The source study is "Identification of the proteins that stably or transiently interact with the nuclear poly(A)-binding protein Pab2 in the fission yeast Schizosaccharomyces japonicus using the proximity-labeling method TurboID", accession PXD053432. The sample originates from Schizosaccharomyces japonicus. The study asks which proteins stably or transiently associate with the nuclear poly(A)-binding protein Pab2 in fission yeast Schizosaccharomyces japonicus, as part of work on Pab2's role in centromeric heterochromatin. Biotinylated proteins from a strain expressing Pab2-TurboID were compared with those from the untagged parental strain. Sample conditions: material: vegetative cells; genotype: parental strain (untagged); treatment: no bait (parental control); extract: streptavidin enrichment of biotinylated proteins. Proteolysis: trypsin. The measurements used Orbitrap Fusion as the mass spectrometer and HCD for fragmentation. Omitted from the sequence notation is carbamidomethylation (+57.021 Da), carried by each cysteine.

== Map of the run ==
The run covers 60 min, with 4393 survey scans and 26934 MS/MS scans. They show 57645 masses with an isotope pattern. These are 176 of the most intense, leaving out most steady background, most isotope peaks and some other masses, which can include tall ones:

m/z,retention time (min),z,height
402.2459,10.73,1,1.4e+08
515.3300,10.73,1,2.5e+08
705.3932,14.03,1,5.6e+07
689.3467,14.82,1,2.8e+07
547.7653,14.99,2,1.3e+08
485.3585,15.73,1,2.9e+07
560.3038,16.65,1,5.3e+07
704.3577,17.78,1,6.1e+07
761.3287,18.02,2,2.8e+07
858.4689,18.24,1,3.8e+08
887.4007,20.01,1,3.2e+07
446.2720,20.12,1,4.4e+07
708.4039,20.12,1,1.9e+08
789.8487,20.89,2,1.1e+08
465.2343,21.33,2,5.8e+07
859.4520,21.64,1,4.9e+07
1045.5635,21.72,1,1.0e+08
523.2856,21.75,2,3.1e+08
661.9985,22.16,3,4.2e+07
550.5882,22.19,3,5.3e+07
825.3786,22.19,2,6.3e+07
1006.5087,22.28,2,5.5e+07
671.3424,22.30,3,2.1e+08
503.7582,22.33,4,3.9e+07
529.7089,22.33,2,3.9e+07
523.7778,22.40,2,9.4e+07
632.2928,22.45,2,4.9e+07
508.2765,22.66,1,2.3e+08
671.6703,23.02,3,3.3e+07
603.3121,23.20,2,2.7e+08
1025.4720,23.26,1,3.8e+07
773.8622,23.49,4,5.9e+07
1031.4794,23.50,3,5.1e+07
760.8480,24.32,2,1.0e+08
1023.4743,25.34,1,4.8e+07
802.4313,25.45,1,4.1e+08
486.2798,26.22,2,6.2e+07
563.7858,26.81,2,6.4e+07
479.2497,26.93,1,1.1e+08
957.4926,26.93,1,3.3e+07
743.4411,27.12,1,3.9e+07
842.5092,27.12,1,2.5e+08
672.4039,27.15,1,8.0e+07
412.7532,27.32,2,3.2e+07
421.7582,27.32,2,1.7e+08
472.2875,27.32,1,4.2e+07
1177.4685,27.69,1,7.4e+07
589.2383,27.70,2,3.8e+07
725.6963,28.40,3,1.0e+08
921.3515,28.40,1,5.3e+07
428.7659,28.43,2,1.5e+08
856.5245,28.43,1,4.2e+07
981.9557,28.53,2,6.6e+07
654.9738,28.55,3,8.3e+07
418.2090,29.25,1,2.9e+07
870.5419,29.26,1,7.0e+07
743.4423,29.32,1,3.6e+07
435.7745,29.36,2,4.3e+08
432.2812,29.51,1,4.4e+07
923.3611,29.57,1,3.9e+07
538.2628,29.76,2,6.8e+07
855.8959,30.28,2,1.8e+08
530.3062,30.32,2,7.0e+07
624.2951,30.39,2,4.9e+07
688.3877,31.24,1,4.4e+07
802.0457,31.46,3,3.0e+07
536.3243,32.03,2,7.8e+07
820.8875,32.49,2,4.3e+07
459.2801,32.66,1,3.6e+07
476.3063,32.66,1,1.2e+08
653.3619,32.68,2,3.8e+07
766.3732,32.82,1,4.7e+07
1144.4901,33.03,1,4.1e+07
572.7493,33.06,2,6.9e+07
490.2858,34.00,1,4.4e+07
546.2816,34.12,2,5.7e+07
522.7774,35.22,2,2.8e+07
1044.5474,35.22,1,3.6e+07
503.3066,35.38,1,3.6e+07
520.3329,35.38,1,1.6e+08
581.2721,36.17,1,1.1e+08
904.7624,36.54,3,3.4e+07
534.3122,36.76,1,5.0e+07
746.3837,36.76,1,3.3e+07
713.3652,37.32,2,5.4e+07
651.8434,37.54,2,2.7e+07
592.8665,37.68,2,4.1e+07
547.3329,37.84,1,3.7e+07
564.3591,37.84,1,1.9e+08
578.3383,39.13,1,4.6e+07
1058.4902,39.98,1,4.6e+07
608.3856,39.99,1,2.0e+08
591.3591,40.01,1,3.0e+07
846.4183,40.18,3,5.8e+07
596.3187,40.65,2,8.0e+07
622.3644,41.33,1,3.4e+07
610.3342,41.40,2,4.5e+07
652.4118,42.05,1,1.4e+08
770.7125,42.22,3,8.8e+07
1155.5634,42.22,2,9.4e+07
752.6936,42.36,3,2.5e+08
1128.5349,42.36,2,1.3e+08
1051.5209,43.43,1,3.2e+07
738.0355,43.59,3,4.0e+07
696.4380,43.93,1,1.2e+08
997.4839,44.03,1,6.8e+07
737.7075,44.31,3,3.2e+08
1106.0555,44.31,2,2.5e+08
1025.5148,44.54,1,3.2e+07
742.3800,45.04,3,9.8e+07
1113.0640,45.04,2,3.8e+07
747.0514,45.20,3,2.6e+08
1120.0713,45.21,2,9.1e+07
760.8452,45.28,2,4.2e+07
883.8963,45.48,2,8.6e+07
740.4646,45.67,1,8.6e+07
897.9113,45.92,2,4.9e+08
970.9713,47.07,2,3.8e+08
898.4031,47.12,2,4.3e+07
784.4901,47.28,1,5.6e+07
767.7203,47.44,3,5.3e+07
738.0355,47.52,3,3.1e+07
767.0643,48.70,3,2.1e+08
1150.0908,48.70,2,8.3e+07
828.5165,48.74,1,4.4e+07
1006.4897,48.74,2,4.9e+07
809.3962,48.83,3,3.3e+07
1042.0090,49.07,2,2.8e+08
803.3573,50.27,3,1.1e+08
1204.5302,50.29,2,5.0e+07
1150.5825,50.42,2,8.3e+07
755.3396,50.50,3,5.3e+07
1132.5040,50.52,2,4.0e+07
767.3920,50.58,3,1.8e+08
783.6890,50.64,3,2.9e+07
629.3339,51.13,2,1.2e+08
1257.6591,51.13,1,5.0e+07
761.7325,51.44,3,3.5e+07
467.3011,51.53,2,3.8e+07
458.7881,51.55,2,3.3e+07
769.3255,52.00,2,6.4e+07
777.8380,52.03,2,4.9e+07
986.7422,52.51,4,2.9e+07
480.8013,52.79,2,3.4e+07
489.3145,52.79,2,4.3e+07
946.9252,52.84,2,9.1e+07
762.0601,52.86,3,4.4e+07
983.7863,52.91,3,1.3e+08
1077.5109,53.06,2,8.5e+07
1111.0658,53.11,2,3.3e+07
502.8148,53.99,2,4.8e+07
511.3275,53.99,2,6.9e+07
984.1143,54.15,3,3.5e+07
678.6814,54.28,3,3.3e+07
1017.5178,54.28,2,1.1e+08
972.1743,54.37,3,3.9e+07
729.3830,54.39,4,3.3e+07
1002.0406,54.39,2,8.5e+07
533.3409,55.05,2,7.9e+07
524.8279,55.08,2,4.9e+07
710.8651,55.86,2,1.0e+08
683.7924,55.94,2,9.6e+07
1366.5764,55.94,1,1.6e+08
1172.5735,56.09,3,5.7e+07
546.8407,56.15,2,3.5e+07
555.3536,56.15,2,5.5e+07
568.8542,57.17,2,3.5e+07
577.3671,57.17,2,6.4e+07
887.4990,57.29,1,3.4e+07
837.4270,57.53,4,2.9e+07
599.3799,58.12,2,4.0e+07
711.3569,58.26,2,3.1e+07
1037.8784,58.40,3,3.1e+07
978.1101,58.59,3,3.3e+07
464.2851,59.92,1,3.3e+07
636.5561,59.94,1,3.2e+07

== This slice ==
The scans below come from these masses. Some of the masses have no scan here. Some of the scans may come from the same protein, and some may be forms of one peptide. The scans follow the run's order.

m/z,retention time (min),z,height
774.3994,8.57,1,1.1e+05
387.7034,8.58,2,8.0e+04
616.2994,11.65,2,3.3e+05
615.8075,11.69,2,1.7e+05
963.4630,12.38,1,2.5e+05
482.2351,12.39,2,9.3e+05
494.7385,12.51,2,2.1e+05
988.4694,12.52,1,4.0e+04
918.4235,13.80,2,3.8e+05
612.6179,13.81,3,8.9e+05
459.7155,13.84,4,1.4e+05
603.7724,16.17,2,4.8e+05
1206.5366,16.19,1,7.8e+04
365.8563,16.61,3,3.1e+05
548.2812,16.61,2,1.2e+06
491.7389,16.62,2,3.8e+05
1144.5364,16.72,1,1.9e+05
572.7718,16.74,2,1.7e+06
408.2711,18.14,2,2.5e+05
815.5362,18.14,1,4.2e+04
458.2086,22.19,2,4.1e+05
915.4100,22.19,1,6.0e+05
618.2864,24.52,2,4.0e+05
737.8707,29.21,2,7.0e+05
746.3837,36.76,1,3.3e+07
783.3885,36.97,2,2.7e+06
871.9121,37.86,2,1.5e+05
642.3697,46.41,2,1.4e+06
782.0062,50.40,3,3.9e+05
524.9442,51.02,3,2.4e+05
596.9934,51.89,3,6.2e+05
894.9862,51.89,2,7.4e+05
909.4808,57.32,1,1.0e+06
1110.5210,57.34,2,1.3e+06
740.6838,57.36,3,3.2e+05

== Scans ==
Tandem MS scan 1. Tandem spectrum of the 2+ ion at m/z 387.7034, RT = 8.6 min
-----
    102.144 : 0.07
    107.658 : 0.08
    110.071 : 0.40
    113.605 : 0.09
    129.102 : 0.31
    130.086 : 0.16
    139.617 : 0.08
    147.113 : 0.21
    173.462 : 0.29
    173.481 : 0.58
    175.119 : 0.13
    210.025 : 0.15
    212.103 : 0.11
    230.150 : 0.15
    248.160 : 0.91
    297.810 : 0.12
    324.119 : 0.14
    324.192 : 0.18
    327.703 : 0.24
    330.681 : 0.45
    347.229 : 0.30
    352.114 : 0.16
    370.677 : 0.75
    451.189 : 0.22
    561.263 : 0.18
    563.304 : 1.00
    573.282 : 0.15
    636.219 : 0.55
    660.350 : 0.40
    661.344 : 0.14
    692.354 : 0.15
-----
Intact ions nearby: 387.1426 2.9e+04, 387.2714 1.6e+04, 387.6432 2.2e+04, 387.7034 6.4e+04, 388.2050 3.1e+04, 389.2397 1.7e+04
Peptide candidates:
  NPSEVTK: 0.90
From: Hsp90-like protein (hsp90, B6JYK3)
Fragment assignments:
129.10 → y1-H2O
130.09 → y1-NH3
147.11 → y1
212.10 → b2
230.15 → y2-H2O
248.16 → y2
330.68 → y6++
347.23 → y3
563.30 → y5
660.35 → y6

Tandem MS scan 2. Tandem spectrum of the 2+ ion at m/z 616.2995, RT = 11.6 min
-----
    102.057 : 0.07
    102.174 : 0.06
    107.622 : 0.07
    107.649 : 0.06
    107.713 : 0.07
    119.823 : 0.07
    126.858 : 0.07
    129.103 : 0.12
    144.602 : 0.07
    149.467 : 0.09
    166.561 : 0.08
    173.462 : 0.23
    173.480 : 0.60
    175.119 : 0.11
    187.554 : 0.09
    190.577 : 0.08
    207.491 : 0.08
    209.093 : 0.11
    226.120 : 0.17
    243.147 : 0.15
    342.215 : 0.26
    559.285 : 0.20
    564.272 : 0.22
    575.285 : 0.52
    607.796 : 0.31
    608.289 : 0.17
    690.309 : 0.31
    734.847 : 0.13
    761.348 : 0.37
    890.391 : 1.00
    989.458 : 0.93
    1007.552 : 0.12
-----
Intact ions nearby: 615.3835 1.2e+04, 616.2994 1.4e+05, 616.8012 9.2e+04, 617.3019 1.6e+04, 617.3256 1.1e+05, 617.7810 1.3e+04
Peptide candidates:
  NKVEAN(deam)GVEDR: 0.99
From: Hsp90-like protein (hsp90, B6JYK3)
Fragment assignments:
102.06 → imm(E)
175.12 → y1
226.12 → b2-NH3
243.15 → b2
342.22 → b3
559.29 → y10++
575.29 → y5
607.80 → precursor-NH3++
690.31 → y6
761.35 → y7
890.39 → y8
989.46 → y9

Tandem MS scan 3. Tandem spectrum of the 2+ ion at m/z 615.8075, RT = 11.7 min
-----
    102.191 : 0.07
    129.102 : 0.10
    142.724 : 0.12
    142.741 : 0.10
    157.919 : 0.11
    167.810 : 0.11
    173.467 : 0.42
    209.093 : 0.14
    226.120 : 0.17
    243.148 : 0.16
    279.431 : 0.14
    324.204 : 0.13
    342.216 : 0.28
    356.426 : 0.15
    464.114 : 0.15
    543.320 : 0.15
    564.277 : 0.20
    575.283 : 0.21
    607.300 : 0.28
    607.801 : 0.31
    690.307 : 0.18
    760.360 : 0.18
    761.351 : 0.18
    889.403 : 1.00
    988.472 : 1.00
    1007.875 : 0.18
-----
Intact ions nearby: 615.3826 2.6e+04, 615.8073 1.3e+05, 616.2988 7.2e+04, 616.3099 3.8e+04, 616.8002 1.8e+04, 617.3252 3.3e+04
Against scan 2, this peptide measures about 0.98 Da lighter. The peaks in common include scan 2's b2, b3 and y5. Moved by the same mass: that scan's y7 to 760.36, y8 to 889.40, y9 to 988.47.
Peptide candidates:
  NKVEANGVEDR: 0.90
From: Hsp90-like protein (hsp90, B6JYK3)
Fragment assignments:
226.12 → b2-NH3
243.15 → b2
324.20 → b3-H2O
342.22 → b3
575.28 → y5
607.30 → precursor-NH3++
607.80 → precursor-NH3++ M+1
760.36 → y7
889.40 → y8
988.47 → y9

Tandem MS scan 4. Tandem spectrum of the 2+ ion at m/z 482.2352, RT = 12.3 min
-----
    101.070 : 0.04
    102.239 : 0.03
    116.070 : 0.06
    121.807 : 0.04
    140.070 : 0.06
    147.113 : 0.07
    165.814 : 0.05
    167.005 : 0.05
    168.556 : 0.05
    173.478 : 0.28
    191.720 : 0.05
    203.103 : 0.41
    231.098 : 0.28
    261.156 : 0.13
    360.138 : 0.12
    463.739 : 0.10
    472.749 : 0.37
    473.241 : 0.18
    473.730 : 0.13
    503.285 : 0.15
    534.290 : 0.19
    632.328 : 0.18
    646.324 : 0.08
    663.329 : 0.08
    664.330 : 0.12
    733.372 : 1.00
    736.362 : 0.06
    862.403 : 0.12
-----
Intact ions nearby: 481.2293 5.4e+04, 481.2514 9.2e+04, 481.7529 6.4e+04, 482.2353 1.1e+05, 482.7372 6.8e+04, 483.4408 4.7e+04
Peptide candidates:
  TETEELNK: 0.99
From: Hsp90-like protein (hsp90, B6JYK3)
Fragment assignments:
147.11 → y1
203.10 → a2
231.10 → b2
261.16 → y2
360.14 → internal ETE
503.29 → y4
632.33 → y5
733.37 → y6

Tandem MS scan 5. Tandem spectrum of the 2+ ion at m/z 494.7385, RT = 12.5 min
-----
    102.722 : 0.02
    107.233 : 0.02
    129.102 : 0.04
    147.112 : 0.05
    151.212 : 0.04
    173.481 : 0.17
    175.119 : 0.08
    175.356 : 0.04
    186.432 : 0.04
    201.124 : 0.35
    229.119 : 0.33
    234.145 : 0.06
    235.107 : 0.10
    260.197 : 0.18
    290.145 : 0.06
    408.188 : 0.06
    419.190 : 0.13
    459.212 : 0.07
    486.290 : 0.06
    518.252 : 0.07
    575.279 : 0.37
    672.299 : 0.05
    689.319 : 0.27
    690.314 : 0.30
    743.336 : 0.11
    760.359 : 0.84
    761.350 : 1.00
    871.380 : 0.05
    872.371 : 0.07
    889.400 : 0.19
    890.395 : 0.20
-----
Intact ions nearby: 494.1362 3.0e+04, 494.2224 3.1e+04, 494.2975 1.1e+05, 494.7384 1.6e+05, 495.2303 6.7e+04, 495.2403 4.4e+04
Against scan 3, the neutral mass is about 242.14 Da lighter. Recurring here: that scan's y5, y7 and y8.
Peptide candidates:
  VEANGVEDR: 0.99
From: Hsp90-like protein (hsp90, B6JYK3)
Fragment assignments:
175.12 → y1
201.12 → a2
229.12 → b2
290.15 → y2
419.19 → y3
518.25 → y4
575.28 → y5
672.30 → y6-NH3
689.32 → y6
743.34 → y7-NH3
760.36 → y7
871.38 → y8-H2O
872.37 → y8-NH3
889.40 → y8
890.40 → y8 M+1

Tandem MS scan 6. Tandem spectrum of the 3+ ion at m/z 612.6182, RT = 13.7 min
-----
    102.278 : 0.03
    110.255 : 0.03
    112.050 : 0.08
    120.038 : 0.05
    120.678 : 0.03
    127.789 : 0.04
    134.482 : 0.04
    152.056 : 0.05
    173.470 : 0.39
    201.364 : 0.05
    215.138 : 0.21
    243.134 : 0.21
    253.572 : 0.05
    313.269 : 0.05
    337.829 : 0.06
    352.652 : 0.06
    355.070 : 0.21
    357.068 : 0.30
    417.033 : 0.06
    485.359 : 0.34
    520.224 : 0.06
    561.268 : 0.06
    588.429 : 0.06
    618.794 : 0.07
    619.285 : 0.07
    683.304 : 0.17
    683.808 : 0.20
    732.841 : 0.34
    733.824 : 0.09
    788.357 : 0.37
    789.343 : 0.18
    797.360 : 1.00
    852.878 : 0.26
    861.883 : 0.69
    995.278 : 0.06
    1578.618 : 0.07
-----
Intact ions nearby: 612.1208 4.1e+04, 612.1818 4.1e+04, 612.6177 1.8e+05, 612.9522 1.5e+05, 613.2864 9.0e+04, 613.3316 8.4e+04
Peptide candidates:
  IEEVEDESEKKDEEK: 0.99
From: Hsp90-like protein (hsp90, B6JYK3)
Fragment assignments:
215.14 → a2
243.13 → b2
520.22 → y4
561.27 → y9++
683.30 → y11++
683.81 → y11++ M+1
732.84 → y12++
788.36 → y13-H2O++
797.36 → y13++
852.88 → y14-H2O++
861.88 → y14++

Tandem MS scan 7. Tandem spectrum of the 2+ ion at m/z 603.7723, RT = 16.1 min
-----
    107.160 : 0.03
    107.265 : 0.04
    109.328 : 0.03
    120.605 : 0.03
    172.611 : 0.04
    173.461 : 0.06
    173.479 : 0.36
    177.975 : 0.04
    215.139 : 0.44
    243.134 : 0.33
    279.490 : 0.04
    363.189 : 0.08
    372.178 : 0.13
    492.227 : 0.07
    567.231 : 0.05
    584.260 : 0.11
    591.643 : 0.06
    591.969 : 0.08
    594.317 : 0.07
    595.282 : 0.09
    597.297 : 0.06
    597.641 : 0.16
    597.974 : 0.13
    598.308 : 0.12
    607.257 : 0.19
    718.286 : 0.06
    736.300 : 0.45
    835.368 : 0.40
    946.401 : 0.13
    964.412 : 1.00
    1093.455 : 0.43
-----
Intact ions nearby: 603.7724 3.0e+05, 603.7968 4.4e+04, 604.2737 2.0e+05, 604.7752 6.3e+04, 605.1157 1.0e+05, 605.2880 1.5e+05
Peptide candidates:
  IEEVEDESEK: 0.99
From: Hsp90-like protein (hsp90, B6JYK3)
Fragment assignments:
215.14 → a2
243.13 → b2
363.19 → y3
372.18 → b3
492.23 → y4
607.26 → y5
718.29 → y6-H2O
736.30 → y6
835.37 → y7
946.40 → y8-H2O
964.41 → y8
1093.46 → y9

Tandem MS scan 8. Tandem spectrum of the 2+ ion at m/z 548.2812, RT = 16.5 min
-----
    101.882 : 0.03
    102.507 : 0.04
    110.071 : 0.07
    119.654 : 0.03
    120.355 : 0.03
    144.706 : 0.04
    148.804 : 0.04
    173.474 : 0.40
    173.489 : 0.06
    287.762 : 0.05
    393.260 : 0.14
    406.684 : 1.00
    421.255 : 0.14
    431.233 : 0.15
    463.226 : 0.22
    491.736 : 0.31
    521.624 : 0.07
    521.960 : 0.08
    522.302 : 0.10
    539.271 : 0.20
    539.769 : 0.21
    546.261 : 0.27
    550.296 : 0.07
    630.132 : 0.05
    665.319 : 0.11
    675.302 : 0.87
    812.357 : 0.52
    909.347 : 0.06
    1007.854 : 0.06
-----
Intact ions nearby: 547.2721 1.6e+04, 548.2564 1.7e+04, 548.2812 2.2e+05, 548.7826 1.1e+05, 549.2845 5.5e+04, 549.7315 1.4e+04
Peptide candidates:
  LGIHEDAANR: 0.99
From: Hsp90-like protein (hsp90, B6JYK3)
Fragment assignments:
110.07 → imm(H)
393.26 → a4
406.68 → y7++
421.26 → b4
431.23 → y4
463.23 → y8++
491.74 → y9++
522.30 → a5
539.27 → precursor-H2O++
539.77 → precursor-NH3++
546.26 → y5
550.30 → b5
665.32 → b6
675.30 → y6
812.36 → y7

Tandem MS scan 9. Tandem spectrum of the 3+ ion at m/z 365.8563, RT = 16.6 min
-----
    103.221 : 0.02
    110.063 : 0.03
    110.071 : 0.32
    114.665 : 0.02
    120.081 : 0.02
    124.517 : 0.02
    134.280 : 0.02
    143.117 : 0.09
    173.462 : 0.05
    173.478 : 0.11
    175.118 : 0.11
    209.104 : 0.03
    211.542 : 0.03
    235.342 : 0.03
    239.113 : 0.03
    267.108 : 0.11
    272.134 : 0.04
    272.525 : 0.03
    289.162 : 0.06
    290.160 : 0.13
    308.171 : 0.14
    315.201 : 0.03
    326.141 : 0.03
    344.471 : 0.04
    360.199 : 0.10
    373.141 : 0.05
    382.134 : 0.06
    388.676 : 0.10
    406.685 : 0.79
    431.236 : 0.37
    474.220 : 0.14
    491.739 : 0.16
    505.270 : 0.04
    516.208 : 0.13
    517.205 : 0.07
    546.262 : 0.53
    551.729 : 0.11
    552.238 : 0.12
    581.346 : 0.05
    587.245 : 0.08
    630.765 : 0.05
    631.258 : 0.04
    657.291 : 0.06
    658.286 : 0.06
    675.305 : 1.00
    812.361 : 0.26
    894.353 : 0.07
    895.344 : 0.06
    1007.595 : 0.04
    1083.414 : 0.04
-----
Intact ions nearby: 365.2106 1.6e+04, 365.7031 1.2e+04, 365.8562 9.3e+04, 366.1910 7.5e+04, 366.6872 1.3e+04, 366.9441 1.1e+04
The same neutral mass as scan 8, in a different charge state and at about the same time. Recurring here: that scan's y4, y5, y6, y7, y7++ and y9++.
Peptide candidates:
  LGIHEDAANR: 0.99
From: Hsp90-like protein (hsp90, B6JYK3)
Fragment assignments:
110.07 → imm(H)
143.12 → a2
175.12 → y1
239.11 → internal HE-CO
267.11 → internal HE
272.13 → y2-NH3
289.16 → y2
308.17 → internal GIH
360.20 → y3
382.13 → internal HED
406.69 → y7++
431.24 → y4
491.74 → y9++
546.26 → y5
657.29 → y6-H2O
675.31 → y6
812.36 → y7

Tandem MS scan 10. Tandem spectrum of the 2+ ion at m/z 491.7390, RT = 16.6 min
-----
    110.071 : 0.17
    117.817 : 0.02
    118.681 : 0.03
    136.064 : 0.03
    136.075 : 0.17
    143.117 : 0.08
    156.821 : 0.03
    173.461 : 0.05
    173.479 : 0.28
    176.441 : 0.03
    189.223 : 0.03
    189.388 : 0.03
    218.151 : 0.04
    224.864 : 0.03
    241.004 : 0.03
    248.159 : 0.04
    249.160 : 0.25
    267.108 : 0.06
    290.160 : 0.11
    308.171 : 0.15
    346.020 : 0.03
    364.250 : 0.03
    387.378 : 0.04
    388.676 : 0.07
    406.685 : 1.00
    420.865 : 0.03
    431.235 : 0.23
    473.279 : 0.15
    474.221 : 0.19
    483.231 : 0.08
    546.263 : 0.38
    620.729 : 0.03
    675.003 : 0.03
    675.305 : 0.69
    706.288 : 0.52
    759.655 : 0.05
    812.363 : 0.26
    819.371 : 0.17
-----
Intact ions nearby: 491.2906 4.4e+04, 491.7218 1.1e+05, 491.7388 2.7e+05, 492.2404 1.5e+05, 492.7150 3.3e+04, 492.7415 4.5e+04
Relative to scan 9, the neutral mass is about 113.08 Da lighter. The two peak together, so the shorter may have broken off the longer in the ion source. The peaks in common include scan 9's y4, y5, y6, y7 and y7++.
Peptide candidates:
  GIHEDAANR: 0.99
From: Hsp90-like protein (hsp90, B6JYK3)
Fragment assignments:
110.07 → imm(H)
143.12 → a2
267.11 → internal HE
290.16 → b3-H2O
308.17 → b3
406.69 → y7++
431.24 → y4
546.26 → y5
675.31 → y6
812.36 → y7

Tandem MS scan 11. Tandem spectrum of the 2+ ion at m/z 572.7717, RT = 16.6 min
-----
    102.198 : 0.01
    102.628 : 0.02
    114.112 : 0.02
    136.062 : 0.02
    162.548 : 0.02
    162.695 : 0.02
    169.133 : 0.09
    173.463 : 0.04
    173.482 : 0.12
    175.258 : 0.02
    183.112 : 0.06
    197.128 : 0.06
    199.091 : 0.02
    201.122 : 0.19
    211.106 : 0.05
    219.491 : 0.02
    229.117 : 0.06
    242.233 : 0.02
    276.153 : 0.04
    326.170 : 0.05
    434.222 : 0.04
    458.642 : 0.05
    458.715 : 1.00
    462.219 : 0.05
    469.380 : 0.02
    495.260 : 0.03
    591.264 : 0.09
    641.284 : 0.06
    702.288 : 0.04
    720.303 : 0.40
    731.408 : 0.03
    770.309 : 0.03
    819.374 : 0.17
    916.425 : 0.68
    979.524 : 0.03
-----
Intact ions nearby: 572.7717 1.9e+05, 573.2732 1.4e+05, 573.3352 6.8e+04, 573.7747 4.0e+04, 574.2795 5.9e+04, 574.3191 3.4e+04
Peptide candidates:
  EVPVEEGEEK: 0.99
From: Hsp90-like protein (hsp90, B6JYK3)
Fragment assignments:
169.13 → internal VP-CO
197.13 → internal VP
201.12 → a2
211.11 → b2-H2O
229.12 → b2
276.15 → y2
326.17 → b3
458.72 → y8++
462.22 → y4
591.26 → y5
702.29 → y6-H2O
720.30 → y6
819.37 → y7
916.43 → y8

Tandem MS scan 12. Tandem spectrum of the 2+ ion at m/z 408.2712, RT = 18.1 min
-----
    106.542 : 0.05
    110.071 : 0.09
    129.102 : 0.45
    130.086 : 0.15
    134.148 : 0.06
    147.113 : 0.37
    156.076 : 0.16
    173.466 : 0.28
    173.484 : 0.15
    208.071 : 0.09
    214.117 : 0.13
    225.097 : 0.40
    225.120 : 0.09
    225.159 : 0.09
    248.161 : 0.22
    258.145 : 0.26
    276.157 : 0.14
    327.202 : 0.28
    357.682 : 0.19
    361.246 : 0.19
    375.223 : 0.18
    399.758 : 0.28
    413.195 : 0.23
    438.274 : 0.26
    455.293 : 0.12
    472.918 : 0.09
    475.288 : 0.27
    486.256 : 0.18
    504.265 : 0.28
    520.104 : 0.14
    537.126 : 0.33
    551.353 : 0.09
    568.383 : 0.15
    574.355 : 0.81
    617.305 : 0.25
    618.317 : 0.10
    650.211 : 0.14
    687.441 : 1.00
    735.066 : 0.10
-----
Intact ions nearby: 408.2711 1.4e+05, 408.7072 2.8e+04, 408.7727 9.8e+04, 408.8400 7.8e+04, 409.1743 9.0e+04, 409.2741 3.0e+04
Peptide candidates:
  KLVNITK: 0.99
From: Hsp90-like protein (hsp90, B6JYK3)
Fragment assignments:
129.10 → y1-H2O
130.09 → y1-NH3
147.11 → y1
214.12 → internal VN
225.16 → b2-NH3
248.16 → y2
327.20 → internal LVN
361.25 → y3
399.76 → precursor-NH3++
438.27 → b4-NH3
455.29 → b4
475.29 → y4
551.35 → b5-NH3
568.38 → b5
574.36 → y5
687.44 → y6

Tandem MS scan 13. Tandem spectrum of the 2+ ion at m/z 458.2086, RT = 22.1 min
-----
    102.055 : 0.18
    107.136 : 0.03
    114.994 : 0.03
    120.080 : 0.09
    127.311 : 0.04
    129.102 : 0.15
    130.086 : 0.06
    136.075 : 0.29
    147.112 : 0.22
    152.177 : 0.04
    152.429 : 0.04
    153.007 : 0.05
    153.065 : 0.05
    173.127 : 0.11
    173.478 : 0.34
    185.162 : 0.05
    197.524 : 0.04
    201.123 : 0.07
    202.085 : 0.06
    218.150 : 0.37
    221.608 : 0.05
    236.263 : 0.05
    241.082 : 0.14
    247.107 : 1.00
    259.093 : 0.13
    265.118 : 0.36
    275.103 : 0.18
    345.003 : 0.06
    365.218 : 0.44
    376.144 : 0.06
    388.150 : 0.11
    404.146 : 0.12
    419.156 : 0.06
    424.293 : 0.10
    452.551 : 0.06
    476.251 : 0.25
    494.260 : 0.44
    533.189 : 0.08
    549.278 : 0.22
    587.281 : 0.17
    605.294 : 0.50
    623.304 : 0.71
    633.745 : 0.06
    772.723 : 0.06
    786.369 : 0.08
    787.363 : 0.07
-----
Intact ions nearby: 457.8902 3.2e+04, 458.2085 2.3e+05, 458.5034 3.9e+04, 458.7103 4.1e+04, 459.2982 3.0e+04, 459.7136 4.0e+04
Peptide candidates:
  EYEEFAK: 0.99
From: Hsp90-like protein (hsp90, B6JYK3)
Fragment assignments:
102.06 → a1
120.08 → imm(F)
129.10 → y1-H2O
130.09 → y1-NH3
136.08 → imm(Y)
147.11 → y1
201.12 → y2-NH3
218.15 → y2
241.08 → internal EE-H2O
259.09 → internal EE
265.12 → a2
275.10 → b2-H2O
365.22 → y3
404.15 → b3-H2O
476.25 → y4-H2O
494.26 → y4
533.19 → b4-H2O
605.29 → y5-H2O
623.30 → y5
786.37 → y6

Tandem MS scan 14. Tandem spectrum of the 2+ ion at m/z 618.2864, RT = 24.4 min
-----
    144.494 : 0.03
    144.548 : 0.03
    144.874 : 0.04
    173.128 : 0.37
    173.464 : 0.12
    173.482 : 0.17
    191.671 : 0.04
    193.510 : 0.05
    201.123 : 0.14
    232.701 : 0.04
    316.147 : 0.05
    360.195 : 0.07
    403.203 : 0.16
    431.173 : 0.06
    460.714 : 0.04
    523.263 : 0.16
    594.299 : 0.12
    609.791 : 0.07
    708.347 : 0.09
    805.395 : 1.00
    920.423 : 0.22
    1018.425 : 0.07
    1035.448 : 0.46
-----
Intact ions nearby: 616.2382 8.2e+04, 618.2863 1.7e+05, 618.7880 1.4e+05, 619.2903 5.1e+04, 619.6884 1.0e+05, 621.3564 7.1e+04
Peptide candidates:
  SLDDPNAYANR: 0.99
From: Hsp90-like protein (hsp90, B6JYK3)
Fragment assignments:
173.13 → a2
201.12 → b2
316.15 → b3
360.20 → y3
403.20 → y7++
431.17 → b4
460.71 → y8++
523.26 → y4
594.30 → y5
708.35 → y6
805.40 → y7
920.42 → y8
1018.43 → y9-NH3
1035.45 → y9

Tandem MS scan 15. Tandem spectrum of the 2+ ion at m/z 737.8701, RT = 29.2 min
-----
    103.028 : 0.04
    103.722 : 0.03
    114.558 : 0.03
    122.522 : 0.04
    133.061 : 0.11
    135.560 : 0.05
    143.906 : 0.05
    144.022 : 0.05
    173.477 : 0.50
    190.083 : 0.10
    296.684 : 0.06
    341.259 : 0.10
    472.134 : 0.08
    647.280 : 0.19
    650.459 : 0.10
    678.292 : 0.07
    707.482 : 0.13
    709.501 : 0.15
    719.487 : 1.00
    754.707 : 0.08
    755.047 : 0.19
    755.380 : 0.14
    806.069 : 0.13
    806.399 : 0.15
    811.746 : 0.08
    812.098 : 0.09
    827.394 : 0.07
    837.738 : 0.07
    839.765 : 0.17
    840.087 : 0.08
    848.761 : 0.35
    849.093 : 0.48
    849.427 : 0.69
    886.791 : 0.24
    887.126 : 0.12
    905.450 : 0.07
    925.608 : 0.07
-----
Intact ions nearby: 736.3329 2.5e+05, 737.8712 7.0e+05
Peptide candidates: unassigned

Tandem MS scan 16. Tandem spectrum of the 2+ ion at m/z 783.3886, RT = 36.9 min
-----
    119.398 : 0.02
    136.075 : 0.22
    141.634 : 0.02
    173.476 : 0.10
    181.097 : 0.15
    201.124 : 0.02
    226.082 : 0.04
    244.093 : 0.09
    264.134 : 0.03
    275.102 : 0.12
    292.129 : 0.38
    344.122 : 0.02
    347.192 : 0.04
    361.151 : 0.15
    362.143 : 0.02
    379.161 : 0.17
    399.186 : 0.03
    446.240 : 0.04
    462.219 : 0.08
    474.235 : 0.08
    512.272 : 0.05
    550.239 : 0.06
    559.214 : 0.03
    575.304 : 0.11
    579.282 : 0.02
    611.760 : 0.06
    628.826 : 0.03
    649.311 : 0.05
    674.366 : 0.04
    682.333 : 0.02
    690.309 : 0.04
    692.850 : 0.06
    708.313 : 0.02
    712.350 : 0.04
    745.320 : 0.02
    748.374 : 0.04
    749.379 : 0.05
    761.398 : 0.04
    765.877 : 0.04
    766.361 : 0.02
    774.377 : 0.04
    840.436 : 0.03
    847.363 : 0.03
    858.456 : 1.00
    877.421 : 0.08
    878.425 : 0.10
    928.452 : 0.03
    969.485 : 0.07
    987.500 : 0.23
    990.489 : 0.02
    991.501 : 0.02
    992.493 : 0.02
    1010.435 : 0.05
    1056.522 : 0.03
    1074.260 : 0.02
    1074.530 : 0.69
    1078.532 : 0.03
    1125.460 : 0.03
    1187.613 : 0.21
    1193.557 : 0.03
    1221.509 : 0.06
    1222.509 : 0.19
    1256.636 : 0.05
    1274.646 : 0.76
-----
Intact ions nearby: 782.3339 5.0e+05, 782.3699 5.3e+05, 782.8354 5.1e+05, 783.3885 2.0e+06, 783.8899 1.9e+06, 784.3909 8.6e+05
Peptide candidates:
  YQSLSEPSVLDAEK: 0.99
From: Hsp90-like protein (hsp90, B6JYK3)
Fragment assignments:
136.08 → imm(Y)
201.12 → internal SL
264.13 → a2
275.10 → b2-NH3
292.13 → b2
347.19 → y3
361.15 → b3-H2O
379.16 → b3
462.22 → y4
474.24 → b4-H2O
512.27 → internal PSVLD
575.30 → y5
579.28 → b5
628.83 → y12-H2O++
674.37 → y6
690.31 → b6-H2O
692.85 → y13-H2O++
708.31 → b6
761.40 → y7
774.38 → precursor-H2O++
858.46 → y8
969.49 → y9-H2O
987.50 → y9
1056.52 → y10-H2O
1074.53 → y10
1187.61 → y11
1256.64 → y12-H2O
1274.65 → y12

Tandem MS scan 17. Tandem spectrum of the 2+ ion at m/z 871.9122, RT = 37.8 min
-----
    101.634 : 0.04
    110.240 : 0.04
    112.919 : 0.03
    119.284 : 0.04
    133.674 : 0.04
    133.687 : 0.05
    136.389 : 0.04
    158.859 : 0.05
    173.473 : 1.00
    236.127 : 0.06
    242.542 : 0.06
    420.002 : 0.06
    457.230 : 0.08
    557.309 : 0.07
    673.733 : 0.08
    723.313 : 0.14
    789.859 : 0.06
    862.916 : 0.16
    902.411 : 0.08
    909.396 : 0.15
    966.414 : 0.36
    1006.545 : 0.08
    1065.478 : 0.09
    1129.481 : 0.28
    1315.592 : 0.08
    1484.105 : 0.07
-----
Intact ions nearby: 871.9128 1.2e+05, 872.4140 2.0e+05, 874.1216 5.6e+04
Peptide candidates:
  LLTTGQYGWSANM(ox)ER: 0.90
From: Hsp90-like protein (hsp90, B6JYK3)
Fragment assignments:
723.31 → y6
862.92 → precursor-H2O++
902.41 → y8-CH4SO
909.40 → y7
966.41 → y8
1065.48 → y9-CH4SO
1129.48 → y9

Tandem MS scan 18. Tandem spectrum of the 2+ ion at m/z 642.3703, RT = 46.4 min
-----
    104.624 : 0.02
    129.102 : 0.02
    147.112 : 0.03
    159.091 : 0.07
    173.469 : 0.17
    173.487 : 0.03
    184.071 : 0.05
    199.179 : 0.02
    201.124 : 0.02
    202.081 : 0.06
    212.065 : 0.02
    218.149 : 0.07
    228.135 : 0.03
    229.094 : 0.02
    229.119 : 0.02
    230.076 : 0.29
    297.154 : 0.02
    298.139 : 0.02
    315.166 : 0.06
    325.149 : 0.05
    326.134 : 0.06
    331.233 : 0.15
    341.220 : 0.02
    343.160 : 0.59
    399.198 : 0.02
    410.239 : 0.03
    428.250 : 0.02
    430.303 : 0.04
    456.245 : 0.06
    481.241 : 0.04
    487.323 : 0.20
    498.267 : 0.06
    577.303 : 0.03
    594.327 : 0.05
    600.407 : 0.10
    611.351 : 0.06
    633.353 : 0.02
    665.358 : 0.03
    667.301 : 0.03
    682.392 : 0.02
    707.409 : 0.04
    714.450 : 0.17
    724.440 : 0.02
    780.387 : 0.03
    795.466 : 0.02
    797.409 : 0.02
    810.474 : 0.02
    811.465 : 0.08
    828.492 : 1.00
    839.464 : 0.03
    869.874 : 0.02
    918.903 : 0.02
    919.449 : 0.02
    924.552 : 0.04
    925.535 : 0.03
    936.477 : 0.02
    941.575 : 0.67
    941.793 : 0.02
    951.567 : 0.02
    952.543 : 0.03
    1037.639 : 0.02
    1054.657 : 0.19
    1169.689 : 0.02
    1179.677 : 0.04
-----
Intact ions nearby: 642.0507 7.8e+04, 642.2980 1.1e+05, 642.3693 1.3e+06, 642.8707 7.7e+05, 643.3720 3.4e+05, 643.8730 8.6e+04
Peptide candidates:
  NDLINNLGVIAK: 0.99
From: Hsp90-like protein (hsp90, B6JYK3)
Fragment assignments:
129.10 → y1-H2O
147.11 → y1
201.12 → y2-NH3
202.08 → a2
212.07 → b2-H2O
218.15 → y2
228.14 → internal IN
229.09 → internal NN
229.12 → internal DL
230.08 → b2
315.17 → a3
325.15 → b3-H2O
326.13 → b3-NH3
331.23 → y3
341.22 → internal LIN
343.16 → b3
399.20 → internal NNLG
428.25 → a4
430.30 → y4
456.25 → b4
487.32 → y5
600.41 → y6
667.30 → b6-NH3
714.45 → y7
780.39 → b7-NH3
797.41 → b7
811.47 → y8-NH3
828.49 → y8
924.55 → y9-NH3
936.48 → b9-NH3
941.58 → y9
1037.64 → y10-NH3
1054.66 → y10
1169.69 → y11

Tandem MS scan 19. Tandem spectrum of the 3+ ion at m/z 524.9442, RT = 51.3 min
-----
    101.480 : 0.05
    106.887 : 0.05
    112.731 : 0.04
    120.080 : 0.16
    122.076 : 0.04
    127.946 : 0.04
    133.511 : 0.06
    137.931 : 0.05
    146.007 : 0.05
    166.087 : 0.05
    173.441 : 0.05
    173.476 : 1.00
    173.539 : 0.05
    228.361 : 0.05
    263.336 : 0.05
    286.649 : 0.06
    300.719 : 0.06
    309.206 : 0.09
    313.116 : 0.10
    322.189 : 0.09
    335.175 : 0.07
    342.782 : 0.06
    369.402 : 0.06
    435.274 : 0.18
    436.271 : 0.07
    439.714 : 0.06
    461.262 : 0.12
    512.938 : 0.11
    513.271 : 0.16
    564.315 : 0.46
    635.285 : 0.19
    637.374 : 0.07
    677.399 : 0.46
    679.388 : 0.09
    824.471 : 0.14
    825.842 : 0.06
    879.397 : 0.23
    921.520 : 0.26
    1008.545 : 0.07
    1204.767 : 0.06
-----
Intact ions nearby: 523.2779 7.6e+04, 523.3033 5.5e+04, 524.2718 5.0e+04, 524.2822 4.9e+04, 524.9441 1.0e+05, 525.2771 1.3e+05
Peptide candidates:
  QAVEHSPFLEIFR: 0.99
From: Hsp90-like protein (hsp90, B6JYK3)
Fragment assignments:
120.08 → imm(F)
322.19 → y2
435.27 → y3
439.71 → b8-H2O++
461.26 → y7++
564.32 → y4
635.29 → b6-NH3
677.40 → y5
824.47 → y6
879.40 → b8-NH3
921.52 → y7
1008.55 → y8

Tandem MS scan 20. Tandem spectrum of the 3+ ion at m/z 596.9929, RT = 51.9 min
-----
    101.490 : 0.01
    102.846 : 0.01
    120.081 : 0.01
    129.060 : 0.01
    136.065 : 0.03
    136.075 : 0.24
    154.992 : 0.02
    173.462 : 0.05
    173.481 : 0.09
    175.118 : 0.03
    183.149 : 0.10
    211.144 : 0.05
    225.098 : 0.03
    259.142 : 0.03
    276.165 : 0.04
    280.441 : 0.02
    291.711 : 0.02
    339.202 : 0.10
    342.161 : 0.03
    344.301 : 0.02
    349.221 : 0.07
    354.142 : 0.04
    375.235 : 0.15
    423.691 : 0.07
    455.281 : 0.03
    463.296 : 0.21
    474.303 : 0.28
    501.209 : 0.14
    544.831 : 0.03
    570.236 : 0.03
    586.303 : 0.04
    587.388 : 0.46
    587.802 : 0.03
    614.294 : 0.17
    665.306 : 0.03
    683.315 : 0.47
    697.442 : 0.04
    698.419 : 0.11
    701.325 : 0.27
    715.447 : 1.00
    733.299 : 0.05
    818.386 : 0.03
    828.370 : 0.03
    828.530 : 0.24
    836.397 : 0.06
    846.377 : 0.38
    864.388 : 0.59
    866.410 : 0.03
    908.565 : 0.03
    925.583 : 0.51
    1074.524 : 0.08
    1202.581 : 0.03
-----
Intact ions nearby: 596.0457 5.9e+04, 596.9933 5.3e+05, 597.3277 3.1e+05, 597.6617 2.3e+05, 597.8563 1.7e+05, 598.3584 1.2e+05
Peptide candidates:
  HSEFISYPIQLVVTR: 0.99
From: Hsp90-like protein (hsp90, B6JYK3)
Fragment assignments:
120.08 → imm(F)
136.08 → imm(Y)
175.12 → y1
183.15 → internal PI-CO
211.14 → internal PI
225.10 → b2
259.14 → y2-NH3
276.17 → y2
339.20 → internal PIQ
342.16 → b6-H2O++
349.22 → y6-H2O++
354.14 → b3
375.24 → y3
423.69 → b7-H2O++
463.30 → y8++
474.30 → y4
501.21 → b4
544.83 → y9++
587.39 → y5
614.29 → b5
683.32 → b6-H2O
697.44 → y6-H2O
698.42 → y6-NH3
701.33 → b6
715.45 → y6
828.53 → y7
836.40 → a7
846.38 → b7-H2O
864.39 → b7
908.57 → y8-NH3
925.58 → y8
1074.52 → b9
1202.58 → b10

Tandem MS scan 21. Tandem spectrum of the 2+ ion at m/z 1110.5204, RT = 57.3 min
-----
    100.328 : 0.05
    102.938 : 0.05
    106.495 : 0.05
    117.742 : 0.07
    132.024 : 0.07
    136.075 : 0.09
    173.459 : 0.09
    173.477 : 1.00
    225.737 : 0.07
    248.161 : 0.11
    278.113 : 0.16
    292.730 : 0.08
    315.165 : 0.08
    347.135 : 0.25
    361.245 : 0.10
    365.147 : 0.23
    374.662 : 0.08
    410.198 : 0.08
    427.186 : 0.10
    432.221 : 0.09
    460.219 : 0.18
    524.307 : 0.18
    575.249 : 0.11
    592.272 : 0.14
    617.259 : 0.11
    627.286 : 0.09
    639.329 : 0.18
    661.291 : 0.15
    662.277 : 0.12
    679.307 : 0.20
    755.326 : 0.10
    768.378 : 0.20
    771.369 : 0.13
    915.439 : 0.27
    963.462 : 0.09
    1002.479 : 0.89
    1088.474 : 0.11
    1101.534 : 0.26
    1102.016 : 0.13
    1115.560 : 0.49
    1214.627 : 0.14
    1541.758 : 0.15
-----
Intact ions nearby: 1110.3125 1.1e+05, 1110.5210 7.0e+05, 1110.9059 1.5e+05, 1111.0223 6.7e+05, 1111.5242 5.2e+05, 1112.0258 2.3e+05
Peptide candidates:
  YNSLNSPDDVISFEDYITK: 0.99
From: Hsp90-like protein (hsp90, B6JYK3)
Fragment assignments:
136.08 → imm(Y)
248.16 → y2
278.11 → b2
315.17 → internal NSL
347.14 → b3-H2O
361.25 → y3
365.15 → b3
460.22 → b4-H2O
524.31 → y4
575.25 → b5-NH3
592.27 → b5
639.33 → y5
661.29 → b6-H2O
662.28 → b6-NH3
679.31 → b6
768.38 → y6
771.37 → y13++
915.44 → y7
963.46 → y17-NH3++
1002.48 → y8
1102.02 → precursor-NH3++
1115.56 → y9
1214.63 → y10

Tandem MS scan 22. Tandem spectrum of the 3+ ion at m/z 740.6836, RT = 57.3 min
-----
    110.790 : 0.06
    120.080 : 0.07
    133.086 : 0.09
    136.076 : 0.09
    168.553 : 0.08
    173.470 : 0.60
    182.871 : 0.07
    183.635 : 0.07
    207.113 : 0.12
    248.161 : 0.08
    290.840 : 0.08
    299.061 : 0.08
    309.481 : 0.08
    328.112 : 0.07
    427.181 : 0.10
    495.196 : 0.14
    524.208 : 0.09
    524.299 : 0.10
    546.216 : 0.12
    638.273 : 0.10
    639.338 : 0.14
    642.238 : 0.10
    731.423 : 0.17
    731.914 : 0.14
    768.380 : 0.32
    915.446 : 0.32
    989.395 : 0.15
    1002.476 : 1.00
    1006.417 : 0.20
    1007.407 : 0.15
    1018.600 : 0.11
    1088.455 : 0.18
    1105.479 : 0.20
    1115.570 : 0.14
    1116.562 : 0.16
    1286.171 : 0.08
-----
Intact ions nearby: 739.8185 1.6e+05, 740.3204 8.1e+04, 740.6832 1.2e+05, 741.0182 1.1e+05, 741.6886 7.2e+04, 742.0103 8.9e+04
Same neutral mass as scan 21, at another charge and at about the same time. Recurring here: scan 21's y2, y4, y5, y6, y7, y8 and y9.
Peptide candidates:
  YNSLNSPDDVISFEDYITK: 0.90
From: Hsp90-like protein (hsp90, B6JYK3)
Fragment assignments:
120.08 → imm(F)
136.08 → imm(Y)
248.16 → y2
328.11 → internal PDD
427.18 → internal PDDV
524.30 → y4
639.34 → y5
768.38 → y6
915.45 → y7
989.40 → b9-NH3
1002.48 → y8
1006.42 → b9
1088.46 → b10-NH3
1105.48 → b10
1115.57 → y9

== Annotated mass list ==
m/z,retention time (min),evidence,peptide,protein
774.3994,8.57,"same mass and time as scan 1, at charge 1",NPSEVTK,hsp90
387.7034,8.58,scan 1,NPSEVTK,hsp90
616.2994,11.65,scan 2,NKVEAN(deam)GVEDR,hsp90
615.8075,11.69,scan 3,NKVEANGVEDR,hsp90
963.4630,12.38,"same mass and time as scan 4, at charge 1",TETEELNK,hsp90
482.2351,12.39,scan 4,TETEELNK,hsp90
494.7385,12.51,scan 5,VEANGVEDR,hsp90
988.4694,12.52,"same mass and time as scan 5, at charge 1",VEANGVEDR,hsp90
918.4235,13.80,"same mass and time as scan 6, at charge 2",IEEVEDESEKKDEEK,hsp90
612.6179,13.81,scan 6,IEEVEDESEKKDEEK,hsp90
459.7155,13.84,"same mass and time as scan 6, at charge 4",IEEVEDESEKKDEEK,hsp90
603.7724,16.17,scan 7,IEEVEDESEK,hsp90
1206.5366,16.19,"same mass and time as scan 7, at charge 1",IEEVEDESEK,hsp90
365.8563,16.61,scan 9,LGIHEDAANR,hsp90
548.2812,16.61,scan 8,LGIHEDAANR,hsp90
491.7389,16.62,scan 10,GIHEDAANR,hsp90
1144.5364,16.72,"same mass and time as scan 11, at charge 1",EVPVEEGEEK,hsp90
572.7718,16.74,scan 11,EVPVEEGEEK,hsp90
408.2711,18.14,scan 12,KLVNITK,hsp90
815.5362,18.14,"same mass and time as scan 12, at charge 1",KLVNITK,hsp90
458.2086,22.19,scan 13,EYEEFAK,hsp90
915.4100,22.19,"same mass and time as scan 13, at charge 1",EYEEFAK,hsp90
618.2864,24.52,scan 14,SLDDPNAYANR,hsp90
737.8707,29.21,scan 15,unknown,-
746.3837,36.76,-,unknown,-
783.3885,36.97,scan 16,YQSLSEPSVLDAEK,hsp90
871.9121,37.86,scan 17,LLTTGQYGWSANM(ox)ER,hsp90
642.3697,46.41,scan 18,NDLINNLGVIAK,hsp90
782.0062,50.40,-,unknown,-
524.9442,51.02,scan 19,QAVEHSPFLEIFR,hsp90
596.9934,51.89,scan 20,HSEFISYPIQLVVTR,hsp90
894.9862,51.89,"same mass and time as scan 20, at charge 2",HSEFISYPIQLVVTR,hsp90
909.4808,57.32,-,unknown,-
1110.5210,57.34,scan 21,YNSLNSPDDVISFEDYITK,hsp90
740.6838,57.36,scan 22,YNSLNSPDDVISFEDYITK,hsp90

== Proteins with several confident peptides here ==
- Scans 1, 2, 3, 4, 5, 6, 7, 8, 9, 10, 11, 12, 13, 14, 16, 17, 18, 19, 20, 21 and 22: 18 peptides of Hsp90-like protein (hsp90, B6JYK3). These scans cover residues 47-60, 87-98, 197-211, 216-225, 237-251, 261-268, 276-282, 423-432, 441-459, 476-488, 516-522, 543-549, 574-588, 624-634 and 654-664 of its 705 residues.